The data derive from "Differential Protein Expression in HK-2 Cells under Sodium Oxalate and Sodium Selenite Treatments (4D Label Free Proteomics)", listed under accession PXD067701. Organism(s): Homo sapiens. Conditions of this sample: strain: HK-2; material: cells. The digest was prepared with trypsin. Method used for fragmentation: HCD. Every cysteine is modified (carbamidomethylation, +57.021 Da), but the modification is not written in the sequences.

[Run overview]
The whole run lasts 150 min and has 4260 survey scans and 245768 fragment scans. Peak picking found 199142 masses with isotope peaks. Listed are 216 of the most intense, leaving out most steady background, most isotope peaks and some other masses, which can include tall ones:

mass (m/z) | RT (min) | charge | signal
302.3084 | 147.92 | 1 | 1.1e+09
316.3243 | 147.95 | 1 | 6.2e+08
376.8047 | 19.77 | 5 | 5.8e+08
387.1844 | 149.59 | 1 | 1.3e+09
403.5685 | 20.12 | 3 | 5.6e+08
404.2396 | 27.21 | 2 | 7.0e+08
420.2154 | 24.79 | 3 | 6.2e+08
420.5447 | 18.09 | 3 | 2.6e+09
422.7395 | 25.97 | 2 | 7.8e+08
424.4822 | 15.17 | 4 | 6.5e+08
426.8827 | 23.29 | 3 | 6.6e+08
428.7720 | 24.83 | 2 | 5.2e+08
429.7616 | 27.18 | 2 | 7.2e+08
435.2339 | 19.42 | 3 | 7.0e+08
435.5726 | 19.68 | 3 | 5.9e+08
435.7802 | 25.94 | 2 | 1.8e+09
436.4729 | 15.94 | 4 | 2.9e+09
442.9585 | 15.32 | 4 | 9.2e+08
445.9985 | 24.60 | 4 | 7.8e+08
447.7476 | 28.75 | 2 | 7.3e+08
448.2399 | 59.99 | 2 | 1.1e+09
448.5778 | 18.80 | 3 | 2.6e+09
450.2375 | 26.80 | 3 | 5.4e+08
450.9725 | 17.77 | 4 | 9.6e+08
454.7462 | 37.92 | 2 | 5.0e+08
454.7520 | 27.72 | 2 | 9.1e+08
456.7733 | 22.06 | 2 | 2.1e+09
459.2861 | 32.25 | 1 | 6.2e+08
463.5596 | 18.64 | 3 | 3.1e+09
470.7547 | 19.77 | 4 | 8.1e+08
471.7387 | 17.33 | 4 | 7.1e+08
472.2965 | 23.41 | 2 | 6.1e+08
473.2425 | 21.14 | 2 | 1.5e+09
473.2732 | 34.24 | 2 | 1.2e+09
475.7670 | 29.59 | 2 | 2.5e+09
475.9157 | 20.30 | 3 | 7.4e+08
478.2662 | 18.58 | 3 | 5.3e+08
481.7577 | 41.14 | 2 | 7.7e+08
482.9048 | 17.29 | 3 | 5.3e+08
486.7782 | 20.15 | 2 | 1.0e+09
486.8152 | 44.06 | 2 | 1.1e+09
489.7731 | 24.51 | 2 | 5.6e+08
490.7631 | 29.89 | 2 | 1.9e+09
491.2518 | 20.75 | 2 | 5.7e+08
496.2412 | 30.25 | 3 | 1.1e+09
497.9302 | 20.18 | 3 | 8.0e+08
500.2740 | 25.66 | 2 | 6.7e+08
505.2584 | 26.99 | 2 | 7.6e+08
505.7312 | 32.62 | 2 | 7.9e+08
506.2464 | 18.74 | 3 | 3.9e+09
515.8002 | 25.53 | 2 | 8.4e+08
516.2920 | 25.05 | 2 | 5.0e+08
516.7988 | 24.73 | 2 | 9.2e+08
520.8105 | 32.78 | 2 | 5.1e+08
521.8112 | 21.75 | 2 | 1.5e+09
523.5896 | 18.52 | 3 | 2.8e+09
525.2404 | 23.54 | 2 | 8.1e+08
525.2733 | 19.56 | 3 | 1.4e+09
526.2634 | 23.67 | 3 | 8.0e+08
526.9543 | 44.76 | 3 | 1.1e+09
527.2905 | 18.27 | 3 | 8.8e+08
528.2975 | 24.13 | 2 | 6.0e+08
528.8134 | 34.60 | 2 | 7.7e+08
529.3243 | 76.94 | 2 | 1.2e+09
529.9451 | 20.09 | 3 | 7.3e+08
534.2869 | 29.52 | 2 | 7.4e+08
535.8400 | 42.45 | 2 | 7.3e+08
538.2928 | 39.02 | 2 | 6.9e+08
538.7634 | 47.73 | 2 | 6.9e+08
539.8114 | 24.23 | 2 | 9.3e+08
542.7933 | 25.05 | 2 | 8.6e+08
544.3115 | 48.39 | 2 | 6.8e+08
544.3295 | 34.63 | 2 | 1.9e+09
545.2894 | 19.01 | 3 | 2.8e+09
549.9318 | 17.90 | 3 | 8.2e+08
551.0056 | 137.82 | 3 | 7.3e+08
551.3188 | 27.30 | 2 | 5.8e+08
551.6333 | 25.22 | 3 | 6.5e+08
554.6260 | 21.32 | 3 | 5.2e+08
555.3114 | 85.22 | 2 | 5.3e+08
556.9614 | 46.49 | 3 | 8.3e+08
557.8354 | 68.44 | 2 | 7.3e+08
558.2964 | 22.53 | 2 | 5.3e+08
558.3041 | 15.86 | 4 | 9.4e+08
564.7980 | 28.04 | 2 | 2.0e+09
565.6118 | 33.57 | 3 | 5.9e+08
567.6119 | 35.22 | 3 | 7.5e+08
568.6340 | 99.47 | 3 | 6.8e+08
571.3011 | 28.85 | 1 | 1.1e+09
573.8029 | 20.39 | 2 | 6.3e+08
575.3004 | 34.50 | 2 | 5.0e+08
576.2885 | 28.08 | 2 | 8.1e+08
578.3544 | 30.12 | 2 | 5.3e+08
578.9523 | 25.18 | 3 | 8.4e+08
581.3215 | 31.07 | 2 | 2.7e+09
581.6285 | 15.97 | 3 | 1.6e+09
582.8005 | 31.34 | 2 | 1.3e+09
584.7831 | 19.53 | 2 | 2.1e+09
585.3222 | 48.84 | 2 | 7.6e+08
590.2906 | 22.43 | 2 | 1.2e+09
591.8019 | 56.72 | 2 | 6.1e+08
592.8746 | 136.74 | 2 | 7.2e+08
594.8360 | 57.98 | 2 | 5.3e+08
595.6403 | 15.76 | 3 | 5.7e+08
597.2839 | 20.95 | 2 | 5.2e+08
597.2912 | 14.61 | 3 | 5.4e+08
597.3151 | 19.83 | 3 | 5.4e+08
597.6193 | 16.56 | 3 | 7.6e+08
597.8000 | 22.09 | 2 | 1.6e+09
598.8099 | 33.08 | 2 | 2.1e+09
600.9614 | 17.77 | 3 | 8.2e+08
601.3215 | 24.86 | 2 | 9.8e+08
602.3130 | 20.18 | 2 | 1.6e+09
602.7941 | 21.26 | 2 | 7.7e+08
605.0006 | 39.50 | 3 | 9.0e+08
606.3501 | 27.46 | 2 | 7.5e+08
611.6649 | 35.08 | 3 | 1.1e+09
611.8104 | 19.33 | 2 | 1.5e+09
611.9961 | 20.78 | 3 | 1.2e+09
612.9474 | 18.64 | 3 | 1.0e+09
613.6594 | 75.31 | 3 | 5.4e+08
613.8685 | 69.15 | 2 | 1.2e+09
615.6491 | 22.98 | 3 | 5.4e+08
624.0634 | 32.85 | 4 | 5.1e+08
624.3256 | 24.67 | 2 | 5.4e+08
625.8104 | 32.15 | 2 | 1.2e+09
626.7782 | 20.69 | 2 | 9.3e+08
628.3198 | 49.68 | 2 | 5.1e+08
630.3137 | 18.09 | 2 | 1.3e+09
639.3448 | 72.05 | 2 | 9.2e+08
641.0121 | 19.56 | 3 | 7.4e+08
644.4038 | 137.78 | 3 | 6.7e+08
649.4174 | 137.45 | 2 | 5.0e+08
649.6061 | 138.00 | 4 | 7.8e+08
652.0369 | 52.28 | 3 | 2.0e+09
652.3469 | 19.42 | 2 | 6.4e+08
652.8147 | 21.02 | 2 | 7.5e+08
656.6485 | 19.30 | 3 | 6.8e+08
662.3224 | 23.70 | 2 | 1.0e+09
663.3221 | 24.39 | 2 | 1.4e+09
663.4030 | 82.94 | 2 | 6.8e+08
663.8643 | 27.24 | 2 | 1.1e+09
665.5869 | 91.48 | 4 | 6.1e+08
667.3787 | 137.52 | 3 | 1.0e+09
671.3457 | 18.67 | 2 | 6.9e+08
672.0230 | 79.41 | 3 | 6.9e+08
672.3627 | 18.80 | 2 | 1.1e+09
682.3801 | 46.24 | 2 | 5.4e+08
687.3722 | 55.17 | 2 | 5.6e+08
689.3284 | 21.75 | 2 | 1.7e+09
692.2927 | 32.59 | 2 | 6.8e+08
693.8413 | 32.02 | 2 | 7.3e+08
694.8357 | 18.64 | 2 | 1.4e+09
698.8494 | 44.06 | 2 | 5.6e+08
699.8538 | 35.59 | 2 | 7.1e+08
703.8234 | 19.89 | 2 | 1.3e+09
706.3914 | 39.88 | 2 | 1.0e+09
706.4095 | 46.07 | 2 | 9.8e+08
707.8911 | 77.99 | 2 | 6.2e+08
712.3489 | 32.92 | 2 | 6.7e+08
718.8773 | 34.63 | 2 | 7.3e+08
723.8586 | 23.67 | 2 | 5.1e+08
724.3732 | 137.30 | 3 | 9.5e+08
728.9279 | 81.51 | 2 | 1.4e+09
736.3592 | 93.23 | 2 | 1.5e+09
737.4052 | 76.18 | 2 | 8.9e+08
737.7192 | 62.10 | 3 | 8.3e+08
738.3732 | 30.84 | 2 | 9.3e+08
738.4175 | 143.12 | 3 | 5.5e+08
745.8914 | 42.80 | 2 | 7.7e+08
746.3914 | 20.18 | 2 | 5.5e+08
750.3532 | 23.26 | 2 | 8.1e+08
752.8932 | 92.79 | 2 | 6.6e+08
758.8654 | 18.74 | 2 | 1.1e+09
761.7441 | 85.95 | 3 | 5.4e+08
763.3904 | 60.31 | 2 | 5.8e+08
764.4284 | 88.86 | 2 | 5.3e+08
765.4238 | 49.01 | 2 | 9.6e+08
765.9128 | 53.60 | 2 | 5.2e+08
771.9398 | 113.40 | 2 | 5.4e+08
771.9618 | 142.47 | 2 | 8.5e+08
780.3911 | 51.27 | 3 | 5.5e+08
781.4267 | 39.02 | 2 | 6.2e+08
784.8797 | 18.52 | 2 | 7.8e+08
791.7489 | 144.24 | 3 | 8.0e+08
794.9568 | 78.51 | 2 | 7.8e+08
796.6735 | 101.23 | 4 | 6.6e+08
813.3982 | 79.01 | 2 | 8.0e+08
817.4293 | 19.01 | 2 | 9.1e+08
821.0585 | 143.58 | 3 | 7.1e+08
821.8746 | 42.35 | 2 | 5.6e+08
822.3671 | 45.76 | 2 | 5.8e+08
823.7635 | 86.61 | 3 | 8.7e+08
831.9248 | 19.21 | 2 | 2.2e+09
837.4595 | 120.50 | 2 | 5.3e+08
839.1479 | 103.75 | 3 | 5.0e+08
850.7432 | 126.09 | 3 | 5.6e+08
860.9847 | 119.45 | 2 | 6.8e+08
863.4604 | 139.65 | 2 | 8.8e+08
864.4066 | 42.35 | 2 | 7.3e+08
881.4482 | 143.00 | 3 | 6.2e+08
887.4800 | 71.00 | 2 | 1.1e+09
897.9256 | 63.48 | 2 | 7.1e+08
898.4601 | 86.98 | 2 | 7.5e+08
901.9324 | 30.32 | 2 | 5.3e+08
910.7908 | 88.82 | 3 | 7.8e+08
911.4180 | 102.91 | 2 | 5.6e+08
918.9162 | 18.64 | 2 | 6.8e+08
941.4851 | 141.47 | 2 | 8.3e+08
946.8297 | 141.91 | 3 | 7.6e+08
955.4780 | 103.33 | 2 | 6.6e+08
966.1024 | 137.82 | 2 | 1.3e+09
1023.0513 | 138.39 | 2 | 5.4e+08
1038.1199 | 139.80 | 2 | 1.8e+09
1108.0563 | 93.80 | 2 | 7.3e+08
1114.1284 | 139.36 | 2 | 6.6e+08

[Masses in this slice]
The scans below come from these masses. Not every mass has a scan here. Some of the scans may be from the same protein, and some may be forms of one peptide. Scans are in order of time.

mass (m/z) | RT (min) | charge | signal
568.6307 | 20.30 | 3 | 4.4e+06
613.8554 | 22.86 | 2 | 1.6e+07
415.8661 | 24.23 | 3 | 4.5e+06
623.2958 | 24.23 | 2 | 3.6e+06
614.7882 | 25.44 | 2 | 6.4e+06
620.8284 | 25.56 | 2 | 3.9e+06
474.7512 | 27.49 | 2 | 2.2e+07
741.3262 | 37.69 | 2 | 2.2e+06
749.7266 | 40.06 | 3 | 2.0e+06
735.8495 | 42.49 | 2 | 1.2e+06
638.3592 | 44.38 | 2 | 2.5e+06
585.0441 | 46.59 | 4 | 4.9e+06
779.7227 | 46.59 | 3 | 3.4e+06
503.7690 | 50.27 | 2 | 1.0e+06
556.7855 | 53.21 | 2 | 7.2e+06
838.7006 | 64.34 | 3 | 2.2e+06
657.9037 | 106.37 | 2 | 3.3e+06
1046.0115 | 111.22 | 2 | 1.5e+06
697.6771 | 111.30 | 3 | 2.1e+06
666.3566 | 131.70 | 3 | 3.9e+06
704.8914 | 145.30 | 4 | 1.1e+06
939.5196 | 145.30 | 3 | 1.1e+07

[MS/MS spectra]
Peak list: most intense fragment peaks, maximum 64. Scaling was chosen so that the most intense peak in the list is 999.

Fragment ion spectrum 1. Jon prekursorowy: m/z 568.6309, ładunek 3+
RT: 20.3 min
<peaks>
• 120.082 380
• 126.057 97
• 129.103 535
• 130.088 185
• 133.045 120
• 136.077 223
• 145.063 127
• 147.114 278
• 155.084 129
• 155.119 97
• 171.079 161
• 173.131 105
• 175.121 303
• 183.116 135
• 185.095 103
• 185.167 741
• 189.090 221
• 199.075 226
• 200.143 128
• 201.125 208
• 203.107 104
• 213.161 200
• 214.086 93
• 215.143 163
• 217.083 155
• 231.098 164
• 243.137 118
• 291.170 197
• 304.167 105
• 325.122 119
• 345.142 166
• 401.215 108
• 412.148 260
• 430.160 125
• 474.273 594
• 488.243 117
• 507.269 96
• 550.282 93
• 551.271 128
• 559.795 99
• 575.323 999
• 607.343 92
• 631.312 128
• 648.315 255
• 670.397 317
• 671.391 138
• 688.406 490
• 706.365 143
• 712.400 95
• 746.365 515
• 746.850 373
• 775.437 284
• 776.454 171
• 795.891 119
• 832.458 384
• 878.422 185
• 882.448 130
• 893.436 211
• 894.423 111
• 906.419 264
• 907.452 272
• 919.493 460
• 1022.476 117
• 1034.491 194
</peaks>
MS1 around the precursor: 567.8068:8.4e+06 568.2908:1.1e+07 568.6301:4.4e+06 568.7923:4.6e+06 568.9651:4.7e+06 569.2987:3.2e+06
Assignments: 147.11 [y1 +K] | 291.17 [y3 +SG] | 648.32 [y6 +PME] | 1034.49 [y9 +KEE] | 631.31 [y11^2 +NL] | 746.37 [y13^2 +TE] | 795.89 [y14^2 +V] | 213.16 [b2 +LV] | 129.10 [y1-H2O] | 130.09 [y1-NH3] | 185.17 [a2]
Assignment: LVTENLKEEPMESGK - 0.99

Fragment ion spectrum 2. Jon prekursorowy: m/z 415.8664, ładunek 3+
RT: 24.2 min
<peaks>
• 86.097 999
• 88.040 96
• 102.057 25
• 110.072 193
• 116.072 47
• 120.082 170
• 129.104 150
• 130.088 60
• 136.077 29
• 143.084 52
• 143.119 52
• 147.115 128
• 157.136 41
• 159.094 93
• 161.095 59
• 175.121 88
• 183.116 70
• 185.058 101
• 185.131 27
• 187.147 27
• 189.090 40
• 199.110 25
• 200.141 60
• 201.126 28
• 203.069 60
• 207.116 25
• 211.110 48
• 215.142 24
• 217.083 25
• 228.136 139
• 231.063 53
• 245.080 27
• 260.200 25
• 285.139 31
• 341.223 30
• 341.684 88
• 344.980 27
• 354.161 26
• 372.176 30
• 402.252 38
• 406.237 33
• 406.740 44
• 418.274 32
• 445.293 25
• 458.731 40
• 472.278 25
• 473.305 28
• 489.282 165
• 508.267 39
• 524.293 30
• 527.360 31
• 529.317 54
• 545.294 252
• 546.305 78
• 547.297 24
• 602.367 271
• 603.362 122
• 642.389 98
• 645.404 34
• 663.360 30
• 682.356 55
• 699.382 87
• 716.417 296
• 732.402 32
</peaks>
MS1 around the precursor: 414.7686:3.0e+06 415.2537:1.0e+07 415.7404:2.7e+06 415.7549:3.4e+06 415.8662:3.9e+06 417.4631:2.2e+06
Assignments: 175.12 [y1 +R] | 545.29 [y4 +PCI] | 682.36 [y5 +H] | 341.68 [y5^2] | 458.73 [y7^2 +SF] | 508.27 [y8^2 +V] | 231.06 [b2 +DD] | 88.04 [a1] | 203.07 [a2] | 86.10 [imm(L/I)] | 110.07 [imm(H)] | 120.08 [imm(F)]
Assignment: DDVSFHPCIR - 0.65

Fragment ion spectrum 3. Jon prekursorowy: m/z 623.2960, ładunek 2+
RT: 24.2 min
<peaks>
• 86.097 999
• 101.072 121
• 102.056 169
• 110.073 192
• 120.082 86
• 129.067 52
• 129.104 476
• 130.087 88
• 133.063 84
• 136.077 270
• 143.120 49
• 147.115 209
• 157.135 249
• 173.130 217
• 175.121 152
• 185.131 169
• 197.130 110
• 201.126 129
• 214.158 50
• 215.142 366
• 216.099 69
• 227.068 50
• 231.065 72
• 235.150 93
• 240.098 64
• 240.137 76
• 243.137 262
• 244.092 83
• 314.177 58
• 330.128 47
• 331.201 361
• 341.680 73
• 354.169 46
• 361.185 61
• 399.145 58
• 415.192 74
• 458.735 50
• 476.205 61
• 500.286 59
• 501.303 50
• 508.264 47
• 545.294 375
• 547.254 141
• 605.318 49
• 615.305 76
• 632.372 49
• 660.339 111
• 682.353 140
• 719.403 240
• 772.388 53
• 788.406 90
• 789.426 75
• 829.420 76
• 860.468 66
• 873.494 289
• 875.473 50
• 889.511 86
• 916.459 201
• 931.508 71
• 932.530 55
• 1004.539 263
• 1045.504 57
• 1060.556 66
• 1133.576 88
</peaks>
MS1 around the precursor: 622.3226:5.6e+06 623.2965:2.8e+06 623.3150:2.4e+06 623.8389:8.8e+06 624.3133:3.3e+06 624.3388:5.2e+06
Assignments: 175.12 [y1 +R] | 545.29 [y4 +PCI] | 682.35 [y5 +H] | 341.68 [y5^2] | 829.42 [y6 +F] | 916.46 [y7 +S] | 458.74 [y7^2] | 508.26 [y8^2 +V] | 231.07 [b2 +DD] | 330.13 [b3 +V] | 86.10 [imm(L/I)] | 110.07 [imm(H)] | 120.08 [imm(F)]
Assignment: DDVSFHPCIR - 0.99

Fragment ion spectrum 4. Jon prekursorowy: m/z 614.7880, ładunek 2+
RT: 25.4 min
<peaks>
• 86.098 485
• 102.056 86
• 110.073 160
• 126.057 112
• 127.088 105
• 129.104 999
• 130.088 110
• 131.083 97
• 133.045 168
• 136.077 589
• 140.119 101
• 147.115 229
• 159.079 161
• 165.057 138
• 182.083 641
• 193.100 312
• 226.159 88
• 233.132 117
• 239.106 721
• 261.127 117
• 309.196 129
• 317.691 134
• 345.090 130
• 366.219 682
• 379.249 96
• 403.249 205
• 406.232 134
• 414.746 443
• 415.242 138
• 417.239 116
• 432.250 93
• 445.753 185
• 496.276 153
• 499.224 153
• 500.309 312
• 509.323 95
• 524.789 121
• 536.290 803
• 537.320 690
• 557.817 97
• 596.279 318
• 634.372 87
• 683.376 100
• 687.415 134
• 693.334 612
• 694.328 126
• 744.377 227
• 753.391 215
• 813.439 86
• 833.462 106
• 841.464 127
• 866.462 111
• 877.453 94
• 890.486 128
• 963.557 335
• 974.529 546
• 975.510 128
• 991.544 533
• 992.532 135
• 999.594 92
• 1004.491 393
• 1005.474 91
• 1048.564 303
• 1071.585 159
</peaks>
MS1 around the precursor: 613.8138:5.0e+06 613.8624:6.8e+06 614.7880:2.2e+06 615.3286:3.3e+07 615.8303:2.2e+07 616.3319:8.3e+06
Assignments: 147.12 [y1 +K] | 406.23 [y4 +GTT] | 753.39 [y7 +EAF] | 866.46 [y8 +I] | 129.10 [y1-H2O] | 130.09 [y1-NH3] | 345.09 [b3-H2O] | 86.10 [imm(L/I)] | 102.06 [imm(E)] | 133.05 [imm(C(cam))]
Assignment: DSCIEAFGTTK - 0.70

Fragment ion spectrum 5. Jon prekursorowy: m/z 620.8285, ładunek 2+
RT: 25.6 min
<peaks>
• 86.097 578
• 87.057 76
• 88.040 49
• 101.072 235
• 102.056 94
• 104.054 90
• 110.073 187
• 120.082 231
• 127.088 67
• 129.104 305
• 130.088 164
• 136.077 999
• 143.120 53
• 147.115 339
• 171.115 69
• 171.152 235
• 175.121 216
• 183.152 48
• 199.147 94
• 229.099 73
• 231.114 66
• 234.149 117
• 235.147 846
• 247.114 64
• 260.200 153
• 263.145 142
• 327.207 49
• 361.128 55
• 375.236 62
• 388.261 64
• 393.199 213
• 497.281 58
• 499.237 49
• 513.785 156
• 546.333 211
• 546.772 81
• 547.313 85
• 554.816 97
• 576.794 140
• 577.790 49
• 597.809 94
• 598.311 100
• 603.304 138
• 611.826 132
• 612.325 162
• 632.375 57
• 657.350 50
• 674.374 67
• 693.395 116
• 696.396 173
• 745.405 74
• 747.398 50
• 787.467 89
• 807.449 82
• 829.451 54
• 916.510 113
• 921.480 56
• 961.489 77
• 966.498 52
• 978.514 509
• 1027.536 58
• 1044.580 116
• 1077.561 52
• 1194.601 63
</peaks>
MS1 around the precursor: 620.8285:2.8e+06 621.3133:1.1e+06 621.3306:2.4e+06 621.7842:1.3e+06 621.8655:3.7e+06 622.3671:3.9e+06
Assignments: 147.12 [y1 +K] | 260.20 [y2 +L] | 388.26 [y4 +GA] | 546.33 [y6 +GT] | 693.40 [y7 +F] | 807.45 [y8 +N] | 978.51 [y10 +GN] | 263.15 [b2 +YV] | 129.10 [y1-H2O] | 130.09 [y1-NH3] | 961.49 [y10-NH3] | 235.15 [a2] | 611.83 [prec-H2O^2] | 86.10 [imm(L/I)] | 87.06 [imm(N)] | 120.08 [imm(F)] | 136.08 [imm(Y)] | 612.33 [prec-H2O^2 13C]
Assignment: YVGNNFGTGALK - 0.99

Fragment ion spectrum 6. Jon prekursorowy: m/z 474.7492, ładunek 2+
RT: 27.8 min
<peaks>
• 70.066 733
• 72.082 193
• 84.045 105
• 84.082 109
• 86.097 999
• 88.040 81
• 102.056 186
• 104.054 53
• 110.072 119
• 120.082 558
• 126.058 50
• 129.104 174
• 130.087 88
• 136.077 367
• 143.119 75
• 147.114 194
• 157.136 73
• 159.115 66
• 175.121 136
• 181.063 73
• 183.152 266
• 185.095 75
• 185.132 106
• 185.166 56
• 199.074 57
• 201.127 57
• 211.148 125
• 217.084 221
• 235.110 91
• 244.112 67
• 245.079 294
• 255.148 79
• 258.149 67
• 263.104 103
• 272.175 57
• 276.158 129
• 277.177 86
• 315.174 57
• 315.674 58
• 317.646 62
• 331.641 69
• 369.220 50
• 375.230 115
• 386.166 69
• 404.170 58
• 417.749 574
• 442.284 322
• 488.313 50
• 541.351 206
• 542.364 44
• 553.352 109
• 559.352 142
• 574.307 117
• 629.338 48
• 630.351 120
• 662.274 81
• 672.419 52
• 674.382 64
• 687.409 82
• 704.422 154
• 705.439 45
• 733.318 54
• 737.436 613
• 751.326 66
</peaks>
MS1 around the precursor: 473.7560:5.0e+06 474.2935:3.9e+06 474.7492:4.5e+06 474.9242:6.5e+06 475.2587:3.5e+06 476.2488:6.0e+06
Assignments: 175.12 [y1 +R] | 272.18 [y2 +P] | 442.28 [y4 +GL] | 541.35 [y5 +V] | 704.42 [y6 +Y] | 245.08 [b2 +DE] | 255.15 [y2-NH3] | 88.04 [a1] | 217.08 [a2] | 70.07 [imm(P)] | 72.08 [imm(V)] | 84.05 [imm(E-H2O)] | 86.10 [imm(L/I)] | 102.06 [imm(E)] | 136.08 [imm(Y)]
Assignment: DEYVGLPR - 0.98
Likely also present: EHHFEAIALVEK/3 at m/z 474.92, with 147.11 [y1] | 276.16 [y2] | 375.23 [y3] | 404.17 [b3] | 488.31 [y4] | 559.35 [y5] | 751.33 [b6]

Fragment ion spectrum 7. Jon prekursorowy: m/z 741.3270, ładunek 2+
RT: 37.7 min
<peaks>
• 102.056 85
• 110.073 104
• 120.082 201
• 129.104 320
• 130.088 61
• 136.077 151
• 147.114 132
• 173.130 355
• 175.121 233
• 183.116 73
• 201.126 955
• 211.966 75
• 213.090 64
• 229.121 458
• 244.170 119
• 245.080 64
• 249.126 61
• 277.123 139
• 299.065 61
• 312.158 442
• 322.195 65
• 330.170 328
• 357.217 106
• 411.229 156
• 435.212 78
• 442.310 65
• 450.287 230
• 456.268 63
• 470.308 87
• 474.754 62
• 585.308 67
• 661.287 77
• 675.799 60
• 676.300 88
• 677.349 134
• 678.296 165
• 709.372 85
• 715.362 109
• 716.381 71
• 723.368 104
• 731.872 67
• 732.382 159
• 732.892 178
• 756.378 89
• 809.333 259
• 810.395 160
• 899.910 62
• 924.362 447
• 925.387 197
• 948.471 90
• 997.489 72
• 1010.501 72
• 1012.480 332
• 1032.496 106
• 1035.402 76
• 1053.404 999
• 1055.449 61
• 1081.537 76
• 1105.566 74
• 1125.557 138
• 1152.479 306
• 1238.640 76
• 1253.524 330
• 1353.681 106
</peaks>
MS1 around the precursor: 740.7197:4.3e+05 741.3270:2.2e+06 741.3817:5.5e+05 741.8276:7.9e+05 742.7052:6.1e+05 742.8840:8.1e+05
Assignments: 175.12 [y1 +R] | 435.21 [y3 +ME] | 678.30 [y5 +NE] | 809.33 [y6 +M] | 924.36 [y7 +D] | 1053.40 [y8 +E] | 1152.48 [y9 +V] | 1253.52 [y10 +T] | 229.12 [b2 +DI] | 330.17 [b3 +T] | 1035.40 [y8-H2O] | 312.16 [b3-H2O] | 411.23 [b4-H2O] | 201.13 [a2] | 245.08 [int ED] | 102.06 [imm(E)]
Assignment: DITVEDMNEMER - 0.99

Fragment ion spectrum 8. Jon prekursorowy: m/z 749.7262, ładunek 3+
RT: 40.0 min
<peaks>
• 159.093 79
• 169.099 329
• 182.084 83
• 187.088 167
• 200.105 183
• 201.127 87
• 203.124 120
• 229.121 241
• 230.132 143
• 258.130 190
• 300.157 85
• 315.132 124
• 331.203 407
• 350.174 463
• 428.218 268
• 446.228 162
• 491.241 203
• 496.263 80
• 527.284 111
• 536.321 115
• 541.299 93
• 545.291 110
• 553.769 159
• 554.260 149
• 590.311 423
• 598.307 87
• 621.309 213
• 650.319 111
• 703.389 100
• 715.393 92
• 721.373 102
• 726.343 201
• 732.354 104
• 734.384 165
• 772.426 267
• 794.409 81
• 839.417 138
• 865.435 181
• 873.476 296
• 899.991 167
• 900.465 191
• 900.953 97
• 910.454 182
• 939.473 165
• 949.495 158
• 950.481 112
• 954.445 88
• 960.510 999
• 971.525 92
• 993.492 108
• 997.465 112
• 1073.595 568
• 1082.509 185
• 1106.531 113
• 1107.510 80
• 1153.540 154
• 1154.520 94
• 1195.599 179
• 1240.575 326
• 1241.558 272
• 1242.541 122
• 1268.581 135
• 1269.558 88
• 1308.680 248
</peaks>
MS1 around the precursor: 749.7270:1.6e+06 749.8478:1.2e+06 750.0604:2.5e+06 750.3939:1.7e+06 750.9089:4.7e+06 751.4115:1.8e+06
Assignments: 182.08 [y1 +Y] | 350.17 [y3 +PA] | 939.47 [y8] | 536.32 [b5] | 794.41 [b8 +NSG] | 954.45 [b9 +C] | 1082.51 [b10 +Q] | 1195.60 [b11 +L] | 598.31 [b11^2] | 1308.68 [b12 +L] | 949.50 [b17^2]
Assignment: VLSHVNSGCQLLPQHQVPAY - 0.90

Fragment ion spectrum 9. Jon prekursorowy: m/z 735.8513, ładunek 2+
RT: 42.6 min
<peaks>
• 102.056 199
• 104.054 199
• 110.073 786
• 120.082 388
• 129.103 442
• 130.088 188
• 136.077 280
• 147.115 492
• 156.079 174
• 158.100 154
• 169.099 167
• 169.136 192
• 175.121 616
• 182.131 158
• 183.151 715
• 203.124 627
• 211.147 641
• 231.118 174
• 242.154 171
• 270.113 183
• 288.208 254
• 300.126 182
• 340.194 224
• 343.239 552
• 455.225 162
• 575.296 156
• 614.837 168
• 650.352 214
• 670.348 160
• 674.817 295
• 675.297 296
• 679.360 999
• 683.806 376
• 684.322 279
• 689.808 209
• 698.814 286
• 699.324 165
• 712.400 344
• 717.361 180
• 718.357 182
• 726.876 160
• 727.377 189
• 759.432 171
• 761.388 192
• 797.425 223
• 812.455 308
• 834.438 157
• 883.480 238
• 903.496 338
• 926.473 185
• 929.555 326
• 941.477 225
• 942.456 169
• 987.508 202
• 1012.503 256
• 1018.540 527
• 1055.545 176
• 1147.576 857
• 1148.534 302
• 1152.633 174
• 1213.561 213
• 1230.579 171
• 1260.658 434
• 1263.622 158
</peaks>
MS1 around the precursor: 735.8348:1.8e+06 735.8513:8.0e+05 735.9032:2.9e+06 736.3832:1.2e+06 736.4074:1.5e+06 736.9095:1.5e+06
Assignments: 147.12 [y1 +K] | 650.35 [y6] | 797.43 [y7 +F] | 926.47 [y8 +E] | 129.10 [y1-H2O] | 130.09 [y1-NH3] | 455.23 [y8-NH3^2] | 270.11 [b3-H2O] | 102.06 [imm(E)] | 120.08 [imm(F)]
Assignment: ASEEQEFAEGFVK - 0.70

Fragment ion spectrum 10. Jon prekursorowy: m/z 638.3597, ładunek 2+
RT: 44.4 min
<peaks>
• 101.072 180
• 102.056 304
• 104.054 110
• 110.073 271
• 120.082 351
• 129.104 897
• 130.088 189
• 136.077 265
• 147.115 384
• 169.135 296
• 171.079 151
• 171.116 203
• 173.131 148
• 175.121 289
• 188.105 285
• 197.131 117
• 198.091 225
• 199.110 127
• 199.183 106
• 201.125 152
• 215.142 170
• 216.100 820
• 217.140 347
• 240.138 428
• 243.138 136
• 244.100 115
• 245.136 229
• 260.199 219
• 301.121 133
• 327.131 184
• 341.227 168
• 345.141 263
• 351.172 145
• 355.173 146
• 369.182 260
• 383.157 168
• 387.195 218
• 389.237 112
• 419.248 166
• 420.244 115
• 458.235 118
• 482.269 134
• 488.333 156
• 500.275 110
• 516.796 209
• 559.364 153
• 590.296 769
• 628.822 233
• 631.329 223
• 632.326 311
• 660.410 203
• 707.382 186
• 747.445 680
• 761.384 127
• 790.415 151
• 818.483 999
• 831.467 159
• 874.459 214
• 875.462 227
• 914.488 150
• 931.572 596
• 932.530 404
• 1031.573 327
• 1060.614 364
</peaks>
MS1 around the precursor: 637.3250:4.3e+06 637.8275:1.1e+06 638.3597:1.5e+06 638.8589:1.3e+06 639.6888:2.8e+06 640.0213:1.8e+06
Assignments: 175.12 [y1 +R] | 488.33 [y4 +SLL] | 559.36 [y5 +A] | 660.41 [y6 +T] | 747.45 [y7 +S] | 818.48 [y8 +A] | 931.57 [y9 +L] | 1060.61 [y10 +E] | 216.10 [b2 +NT] | 345.14 [b3 +E] | 458.24 [b4 +L] | 198.09 [b2-H2O] | 327.13 [b3-H2O] | 188.11 [a2] | 102.06 [imm(E)]
Assignment: NTELASTASLLR - 0.99

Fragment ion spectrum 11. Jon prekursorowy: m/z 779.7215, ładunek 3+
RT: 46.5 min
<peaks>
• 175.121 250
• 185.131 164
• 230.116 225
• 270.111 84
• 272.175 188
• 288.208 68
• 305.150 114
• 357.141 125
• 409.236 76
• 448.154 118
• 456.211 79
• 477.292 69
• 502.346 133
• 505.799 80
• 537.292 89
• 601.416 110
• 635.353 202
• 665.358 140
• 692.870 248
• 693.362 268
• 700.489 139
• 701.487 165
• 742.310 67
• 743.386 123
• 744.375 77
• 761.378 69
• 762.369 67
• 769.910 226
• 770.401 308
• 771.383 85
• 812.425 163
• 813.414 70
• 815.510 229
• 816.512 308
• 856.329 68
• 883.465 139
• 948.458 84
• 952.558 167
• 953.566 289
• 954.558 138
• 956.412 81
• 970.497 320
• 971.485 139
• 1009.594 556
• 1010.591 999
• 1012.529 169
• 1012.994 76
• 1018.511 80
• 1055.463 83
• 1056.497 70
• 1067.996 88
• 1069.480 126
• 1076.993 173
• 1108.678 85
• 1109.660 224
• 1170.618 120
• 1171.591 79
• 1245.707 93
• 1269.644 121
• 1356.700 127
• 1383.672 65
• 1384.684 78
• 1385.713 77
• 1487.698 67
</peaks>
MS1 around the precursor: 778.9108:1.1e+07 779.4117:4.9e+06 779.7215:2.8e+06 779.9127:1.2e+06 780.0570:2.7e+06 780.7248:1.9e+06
Assignments: 175.12 [y1 +R] | 272.18 [y2 +P] | 409.24 [y3 +H] | 537.29 [y4 +Q] | 665.36 [y5 +Q] | 812.43 [y6 +F] | 883.47 [y7 +A] | 970.50 [y8 +S] | 1170.62 [y10 +TV] | 1356.70 [y11 +W] | 744.38 [y12^2 +M] | 185.13 [b2 +AI]
Assignment: AIEEGVNHMWTVSAFQQHPR - 0.99

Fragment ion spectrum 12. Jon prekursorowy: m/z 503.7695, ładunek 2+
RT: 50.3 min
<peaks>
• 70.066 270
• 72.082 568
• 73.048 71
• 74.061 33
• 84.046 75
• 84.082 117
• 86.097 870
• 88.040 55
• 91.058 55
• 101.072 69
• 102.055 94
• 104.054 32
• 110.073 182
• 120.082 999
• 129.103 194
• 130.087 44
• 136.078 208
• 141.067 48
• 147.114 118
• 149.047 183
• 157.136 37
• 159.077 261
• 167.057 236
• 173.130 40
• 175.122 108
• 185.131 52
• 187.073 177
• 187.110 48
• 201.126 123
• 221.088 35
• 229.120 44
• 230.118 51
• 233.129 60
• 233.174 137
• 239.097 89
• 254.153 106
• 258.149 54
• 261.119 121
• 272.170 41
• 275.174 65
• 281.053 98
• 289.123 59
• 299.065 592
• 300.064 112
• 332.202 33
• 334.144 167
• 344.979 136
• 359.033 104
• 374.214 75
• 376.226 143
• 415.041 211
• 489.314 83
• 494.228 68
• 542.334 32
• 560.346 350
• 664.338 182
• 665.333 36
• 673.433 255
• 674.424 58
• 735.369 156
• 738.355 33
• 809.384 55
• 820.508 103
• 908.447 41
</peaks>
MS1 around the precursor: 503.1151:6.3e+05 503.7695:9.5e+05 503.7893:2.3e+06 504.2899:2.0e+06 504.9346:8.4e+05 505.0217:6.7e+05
Assignments: 175.12 [y1 +R] | 494.23 [y4 +MGM] | 664.34 [y6 +GI] | 735.37 [y7 +A] | 159.08 [b2 +GT] | 141.07 [b2-H2O] | 254.15 [b3-H2O] | 74.06 [imm(T)] | 86.10 [imm(L/I)] | 104.05 [imm(M)]
Assignment: GTLAGIMGMR - 0.80

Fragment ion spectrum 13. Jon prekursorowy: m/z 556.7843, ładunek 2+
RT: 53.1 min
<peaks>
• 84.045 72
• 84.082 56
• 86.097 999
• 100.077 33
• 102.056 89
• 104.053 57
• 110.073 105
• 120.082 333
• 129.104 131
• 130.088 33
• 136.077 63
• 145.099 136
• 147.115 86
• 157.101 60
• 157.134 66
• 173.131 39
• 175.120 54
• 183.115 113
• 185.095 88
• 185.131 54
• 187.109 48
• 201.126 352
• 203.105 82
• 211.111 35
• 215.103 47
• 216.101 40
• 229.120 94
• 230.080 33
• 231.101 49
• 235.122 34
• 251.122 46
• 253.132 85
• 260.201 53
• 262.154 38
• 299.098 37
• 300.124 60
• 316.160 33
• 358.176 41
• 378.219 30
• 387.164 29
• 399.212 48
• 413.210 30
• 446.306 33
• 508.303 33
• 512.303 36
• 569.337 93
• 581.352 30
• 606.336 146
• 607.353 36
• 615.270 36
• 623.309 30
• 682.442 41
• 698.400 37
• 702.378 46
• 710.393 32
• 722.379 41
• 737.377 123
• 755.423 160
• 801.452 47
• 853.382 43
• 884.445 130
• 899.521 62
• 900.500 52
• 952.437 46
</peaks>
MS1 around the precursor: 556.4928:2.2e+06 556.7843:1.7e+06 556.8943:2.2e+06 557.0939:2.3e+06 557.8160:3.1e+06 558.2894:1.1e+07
Assignments: 147.12 [y1 +K] | 260.20 [y2 +L] | 446.31 [y4 +SV] | 606.34 [y5 +C] | 737.38 [y6 +M] | 884.45 [y7 +F] | 229.12 [b2 +EV] | 853.38 [b7] | 129.10 [y1-H2O] | 130.09 [y1-NH3] | 211.11 [b2-H2O] | 358.18 [b3-H2O] | 102.06 [a1] | 201.13 [a2] | 187.11 [int SV] | 84.05 [imm(E-H2O)] | 84.08 [imm(K-NH3)] | 86.10 [imm(L/I)] | 104.05 [imm(M)] | 120.08 [imm(F)]
Assignment: EVFMCSVLK - 0.99

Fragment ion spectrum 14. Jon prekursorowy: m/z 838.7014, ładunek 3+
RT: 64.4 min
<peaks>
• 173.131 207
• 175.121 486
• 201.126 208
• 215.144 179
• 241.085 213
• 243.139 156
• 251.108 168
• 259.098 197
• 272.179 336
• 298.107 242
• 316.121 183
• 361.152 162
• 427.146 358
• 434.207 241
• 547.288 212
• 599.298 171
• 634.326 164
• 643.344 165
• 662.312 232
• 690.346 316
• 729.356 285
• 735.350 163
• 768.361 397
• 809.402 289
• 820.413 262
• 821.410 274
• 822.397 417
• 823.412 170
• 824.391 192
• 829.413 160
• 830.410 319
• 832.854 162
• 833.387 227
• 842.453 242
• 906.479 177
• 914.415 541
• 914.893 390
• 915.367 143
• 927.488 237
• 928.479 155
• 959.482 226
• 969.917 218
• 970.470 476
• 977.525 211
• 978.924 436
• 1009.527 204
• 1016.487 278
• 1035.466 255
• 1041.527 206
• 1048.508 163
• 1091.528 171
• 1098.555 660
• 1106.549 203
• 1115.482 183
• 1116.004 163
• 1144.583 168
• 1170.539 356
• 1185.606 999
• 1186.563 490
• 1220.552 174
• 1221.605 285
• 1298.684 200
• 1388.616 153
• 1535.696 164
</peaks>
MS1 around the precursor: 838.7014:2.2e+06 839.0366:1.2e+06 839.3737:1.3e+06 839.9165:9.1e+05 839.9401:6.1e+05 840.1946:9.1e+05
Assignments: 175.12 [y1 +R] | 634.33 [y4 +WLC] | 822.40 [y6 +ST] | 1016.49 [y8 +GH] | 1388.62 [y11 +DEQ] | 1535.70 [y12 +F] | 768.36 [y12^2] | 832.85 [y13^2 +E] | 914.42 [y14^2 +Y] | 978.92 [y15^2 +E] | 1035.47 [y16^2 +L] | 316.12 [b3 +EGE] | 969.92 [y15-H2O^2] | 298.11 [b3-H2O] | 427.15 [b4-H2O]
Assignment: EGEELEYEFDEQGHSTWLCR - 0.90

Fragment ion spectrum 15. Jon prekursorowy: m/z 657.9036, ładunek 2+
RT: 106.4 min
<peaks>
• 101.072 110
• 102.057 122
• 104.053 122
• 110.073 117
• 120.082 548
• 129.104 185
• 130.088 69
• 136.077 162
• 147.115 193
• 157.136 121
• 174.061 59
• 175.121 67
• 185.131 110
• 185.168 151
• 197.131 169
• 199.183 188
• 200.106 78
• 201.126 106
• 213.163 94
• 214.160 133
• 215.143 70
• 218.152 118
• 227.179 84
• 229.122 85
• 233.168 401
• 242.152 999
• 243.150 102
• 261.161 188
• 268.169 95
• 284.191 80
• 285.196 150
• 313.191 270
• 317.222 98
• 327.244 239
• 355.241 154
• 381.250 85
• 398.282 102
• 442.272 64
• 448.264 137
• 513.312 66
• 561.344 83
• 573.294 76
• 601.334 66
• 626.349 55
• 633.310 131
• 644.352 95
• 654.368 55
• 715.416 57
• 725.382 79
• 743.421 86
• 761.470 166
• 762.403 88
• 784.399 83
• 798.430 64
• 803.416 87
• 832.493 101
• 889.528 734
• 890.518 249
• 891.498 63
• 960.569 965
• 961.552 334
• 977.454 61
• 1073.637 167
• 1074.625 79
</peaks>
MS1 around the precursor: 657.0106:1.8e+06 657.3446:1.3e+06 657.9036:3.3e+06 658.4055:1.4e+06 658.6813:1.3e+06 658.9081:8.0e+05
Assignments: 147.12 [y1 +K] | 218.15 [y2 +A] | 317.22 [y3 +V] | 448.26 [y4 +M] | 561.34 [y5 +L] | 761.47 [y7 +SL] | 832.49 [y8 +A] | 889.53 [y9 +G] | 960.57 [y10 +A] | 1073.64 [y11 +I] | 242.15 [b3 +AGL] | 355.24 [b4 +I] | 129.10 [y1-H2O] | 130.09 [y1-NH3] | 201.13 [y2-NH3] | 101.07 [a2] | 214.16 [a3] | 327.24 [a4] | 157.14 [int IA-CO] | 185.13 [int IA] | 199.18 [int LI-CO] | 200.11 [int AGA] | 227.18 [int LI] | 313.19 [int IAGA] | 104.05 [imm(M)]
Assignment: AGLIAGASLLMVAK - 0.99

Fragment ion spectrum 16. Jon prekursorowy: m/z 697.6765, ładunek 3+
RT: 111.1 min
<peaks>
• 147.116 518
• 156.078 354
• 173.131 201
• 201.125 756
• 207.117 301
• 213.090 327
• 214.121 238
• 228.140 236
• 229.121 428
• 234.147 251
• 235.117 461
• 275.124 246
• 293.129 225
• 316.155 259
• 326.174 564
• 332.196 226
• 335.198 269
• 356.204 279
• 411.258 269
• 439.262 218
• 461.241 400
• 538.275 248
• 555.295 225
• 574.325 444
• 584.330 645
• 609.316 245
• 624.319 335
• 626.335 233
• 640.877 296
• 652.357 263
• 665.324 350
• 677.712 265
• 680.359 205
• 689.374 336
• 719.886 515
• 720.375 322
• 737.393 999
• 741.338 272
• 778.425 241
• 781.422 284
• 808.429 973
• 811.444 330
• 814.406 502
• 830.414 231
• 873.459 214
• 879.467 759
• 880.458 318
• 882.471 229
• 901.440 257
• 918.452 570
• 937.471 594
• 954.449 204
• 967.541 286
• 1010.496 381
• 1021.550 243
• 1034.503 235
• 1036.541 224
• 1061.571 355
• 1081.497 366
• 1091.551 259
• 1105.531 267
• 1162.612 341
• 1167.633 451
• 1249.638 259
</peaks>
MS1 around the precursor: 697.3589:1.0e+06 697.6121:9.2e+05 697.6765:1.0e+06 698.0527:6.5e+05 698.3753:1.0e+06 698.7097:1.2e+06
Assignments: 147.12 [y1 +K] | 332.20 [y3 +NA] | 461.24 [y4 +E] | 574.33 [y5 +I] | 737.39 [y6 +Y] | 808.43 [y7 +A] | 879.47 [y8 +A] | 214.12 [b2 +VN] | 555.30 [b6] | 626.34 [b7 +A] | 918.45 [b9 +YE] | 1081.50 [b10 +Y] | 201.13 [y2-NH3] | 538.28 [b6-NH3]
Assignment: VNAQAAAYEYMAAYIENAK - 0.99

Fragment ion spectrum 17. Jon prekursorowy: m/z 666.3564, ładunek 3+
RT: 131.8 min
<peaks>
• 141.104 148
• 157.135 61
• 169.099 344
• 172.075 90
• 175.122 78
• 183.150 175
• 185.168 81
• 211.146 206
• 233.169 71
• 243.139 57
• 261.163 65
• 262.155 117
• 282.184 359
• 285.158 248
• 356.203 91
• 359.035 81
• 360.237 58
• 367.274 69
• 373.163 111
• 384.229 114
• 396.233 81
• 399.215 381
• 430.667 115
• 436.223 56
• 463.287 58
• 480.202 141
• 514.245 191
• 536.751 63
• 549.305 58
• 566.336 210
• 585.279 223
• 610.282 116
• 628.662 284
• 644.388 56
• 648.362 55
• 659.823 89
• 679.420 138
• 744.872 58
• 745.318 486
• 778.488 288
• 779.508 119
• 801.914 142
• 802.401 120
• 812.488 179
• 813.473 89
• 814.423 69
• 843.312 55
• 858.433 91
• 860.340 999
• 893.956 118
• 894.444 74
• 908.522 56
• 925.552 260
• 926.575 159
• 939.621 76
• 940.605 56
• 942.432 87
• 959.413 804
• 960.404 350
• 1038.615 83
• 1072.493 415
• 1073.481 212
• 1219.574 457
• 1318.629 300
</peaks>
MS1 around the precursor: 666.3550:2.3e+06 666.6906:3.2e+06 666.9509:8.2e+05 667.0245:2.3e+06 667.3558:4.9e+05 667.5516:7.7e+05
Assignments: 175.12 [y1 +R] | 262.16 [y2 +S] | 399.22 [y3 +H] | 514.25 [y4 +D] | 585.28 [y5 +A] | 745.32 [y6 +C] | 373.16 [y6^2] | 860.34 [y7 +D] | 430.67 [y7^2] | 959.41 [y8 +V] | 480.20 [y8^2] | 1072.49 [y9 +L] | 536.75 [y9^2] | 1219.57 [y10 +F] | 610.28 [y10^2] | 1318.63 [y11 +V] | 659.82 [y11^2] | 744.87 [y13^2 +GI] | 858.43 [y15^2 +IN] | 893.96 [y16^2 +A] | 628.66 [y17^3 +P] | 211.15 [b2 +LP] | 282.18 [b3 +A] | 566.34 [b6 +ING] | 679.42 [b7 +I] | 778.49 [b8 +V] | 925.55 [b9 +F] | 843.31 [y7-NH3] | 549.31 [b6-NH3] | 908.52 [b9-NH3] | 183.15 [a2] | 141.10 [int PA-CO] | 169.10 [int PA] | 172.08 [int NG] | 233.17 [int FL-CO] | 261.16 [int FL] | 285.16 [int ING] | 384.23 [int NGIV]
Assignment: LPAINGIVFLVDCADHSR - 0.99

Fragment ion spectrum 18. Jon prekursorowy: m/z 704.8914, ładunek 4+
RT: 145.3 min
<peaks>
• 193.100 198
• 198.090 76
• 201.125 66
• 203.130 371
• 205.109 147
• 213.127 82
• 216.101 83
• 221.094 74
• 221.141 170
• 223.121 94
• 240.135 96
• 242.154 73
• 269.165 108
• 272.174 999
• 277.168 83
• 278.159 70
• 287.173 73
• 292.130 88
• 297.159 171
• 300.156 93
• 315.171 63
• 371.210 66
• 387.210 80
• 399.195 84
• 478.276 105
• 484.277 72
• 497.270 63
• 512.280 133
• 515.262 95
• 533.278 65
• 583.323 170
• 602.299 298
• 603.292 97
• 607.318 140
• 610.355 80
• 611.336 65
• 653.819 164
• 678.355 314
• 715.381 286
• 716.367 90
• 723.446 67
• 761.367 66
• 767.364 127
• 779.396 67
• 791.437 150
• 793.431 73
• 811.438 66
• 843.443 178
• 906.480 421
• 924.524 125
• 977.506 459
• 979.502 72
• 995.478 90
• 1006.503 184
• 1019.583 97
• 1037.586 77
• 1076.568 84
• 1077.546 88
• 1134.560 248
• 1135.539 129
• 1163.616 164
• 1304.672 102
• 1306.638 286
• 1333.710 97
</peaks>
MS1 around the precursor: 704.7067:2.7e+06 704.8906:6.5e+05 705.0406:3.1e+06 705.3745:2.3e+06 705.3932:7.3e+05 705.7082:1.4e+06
Assignments: 272.17 [y2 +PR] | 387.21 [y3 +D] | 515.26 [y4 +Q] | 602.30 [y5 +S] | 715.38 [y6 +L] | 843.44 [y7 +Q] | 1006.50 [y8 +Y] | 1077.55 [y9 +A] | 1134.56 [y10 +G] | 1304.67 [y12 +GL] | 216.10 [b3 +AGS] | 315.17 [b4 +V] | 811.44 [b10] | 924.52 [b11 +L] | 198.09 [b3-H2O] | 297.16 [b4-H2O] | 793.43 [b10-H2O] | 1019.58 [b12-H2O] | 287.17 [a4] | 242.15 [int AGL] | 292.13 [int FGS]
Assignment: AGSVPSLAAGLLFGSLAGLGAYQLSQDPR - 0.99

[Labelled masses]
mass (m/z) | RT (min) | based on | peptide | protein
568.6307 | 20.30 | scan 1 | LVTENLKEEPMESGK | ANO10
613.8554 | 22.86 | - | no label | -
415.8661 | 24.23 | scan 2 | DDVSFHPCIR (uncertain) | AP3M1, if the peptide is right
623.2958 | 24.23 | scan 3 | DDVSFHPCIR | AP3M1
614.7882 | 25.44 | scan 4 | DSCIEAFGTTK (uncertain) | POLR1E, if the peptide is right
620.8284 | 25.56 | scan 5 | YVGNNFGTGALK | POLR1E
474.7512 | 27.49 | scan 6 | DEYVGLPR | GNPDA1 (or a close relative)
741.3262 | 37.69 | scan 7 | DITVEDMNEMER | CCNYL1
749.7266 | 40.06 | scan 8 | VLSHVNSGCQLLPQHQVPAY | JUND
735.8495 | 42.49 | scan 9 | ASEEQEFAEGFVK (uncertain) | JUND, if the peptide is right
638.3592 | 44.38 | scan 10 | NTELASTASLLR | JUND
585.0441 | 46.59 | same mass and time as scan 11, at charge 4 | AIEEGVNHMWTVSAFQQHPR | GNPDA1 (or a close relative)
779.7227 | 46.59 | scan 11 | AIEEGVNHMWTVSAFQQHPR | GNPDA1 (or a close relative)
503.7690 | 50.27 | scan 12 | GTLAGIMGMR (uncertain) | TMEM14C, if the peptide is right
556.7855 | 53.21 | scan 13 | EVFMCSVLK | SAR1A (or a close relative)
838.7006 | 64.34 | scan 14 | EGEELEYEFDEQGHSTWLCR | SLC4A1AP
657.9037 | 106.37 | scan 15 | AGLIAGASLLMVAK | TMEM14C
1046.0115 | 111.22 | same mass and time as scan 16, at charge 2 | VNAQAAAYEYMAAYIENAK | COPS5
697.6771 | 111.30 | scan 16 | VNAQAAAYEYMAAYIENAK | COPS5
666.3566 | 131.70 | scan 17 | LPAINGIVFLVDCADHSR | SAR1A
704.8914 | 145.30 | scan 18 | AGSVPSLAAGLLFGSLAGLGAYQLSQDPR | TMEM14C
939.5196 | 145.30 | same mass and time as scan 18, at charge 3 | AGSVPSLAAGLLFGSLAGLGAYQLSQDPR | TMEM14C

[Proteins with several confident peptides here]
- Scans 6 and 11: 2 peptides of Glucosamine-6-phosphate deaminase 1 (GNPDA1, P46926). These scans cover residues 72-79 and 215-234 of its 289 residues. Each could also come from a close relative.
- Scans 8 and 10: 2 peptides of Transcription factor JunD (JUND, P17535). These scans cover residues 307-318 and 328-347 of its 347 residues. Scan 9 may belong here too.
- Scans 13 and 17: 2 peptides of Small COPII coat GTPase SAR1A (SAR1A, Q9NR31). These scans cover residues 90-107 and 174-182 of its 198 residues. 1 of the peptides could also come from a close relative.
- Scans 15 and 18: 2 peptides of Transmembrane protein 14C (TMEM14C, Q9P0S9). These scans cover residues 32-60 and 89-102 of its 112 residues. Scan 12 may belong here too.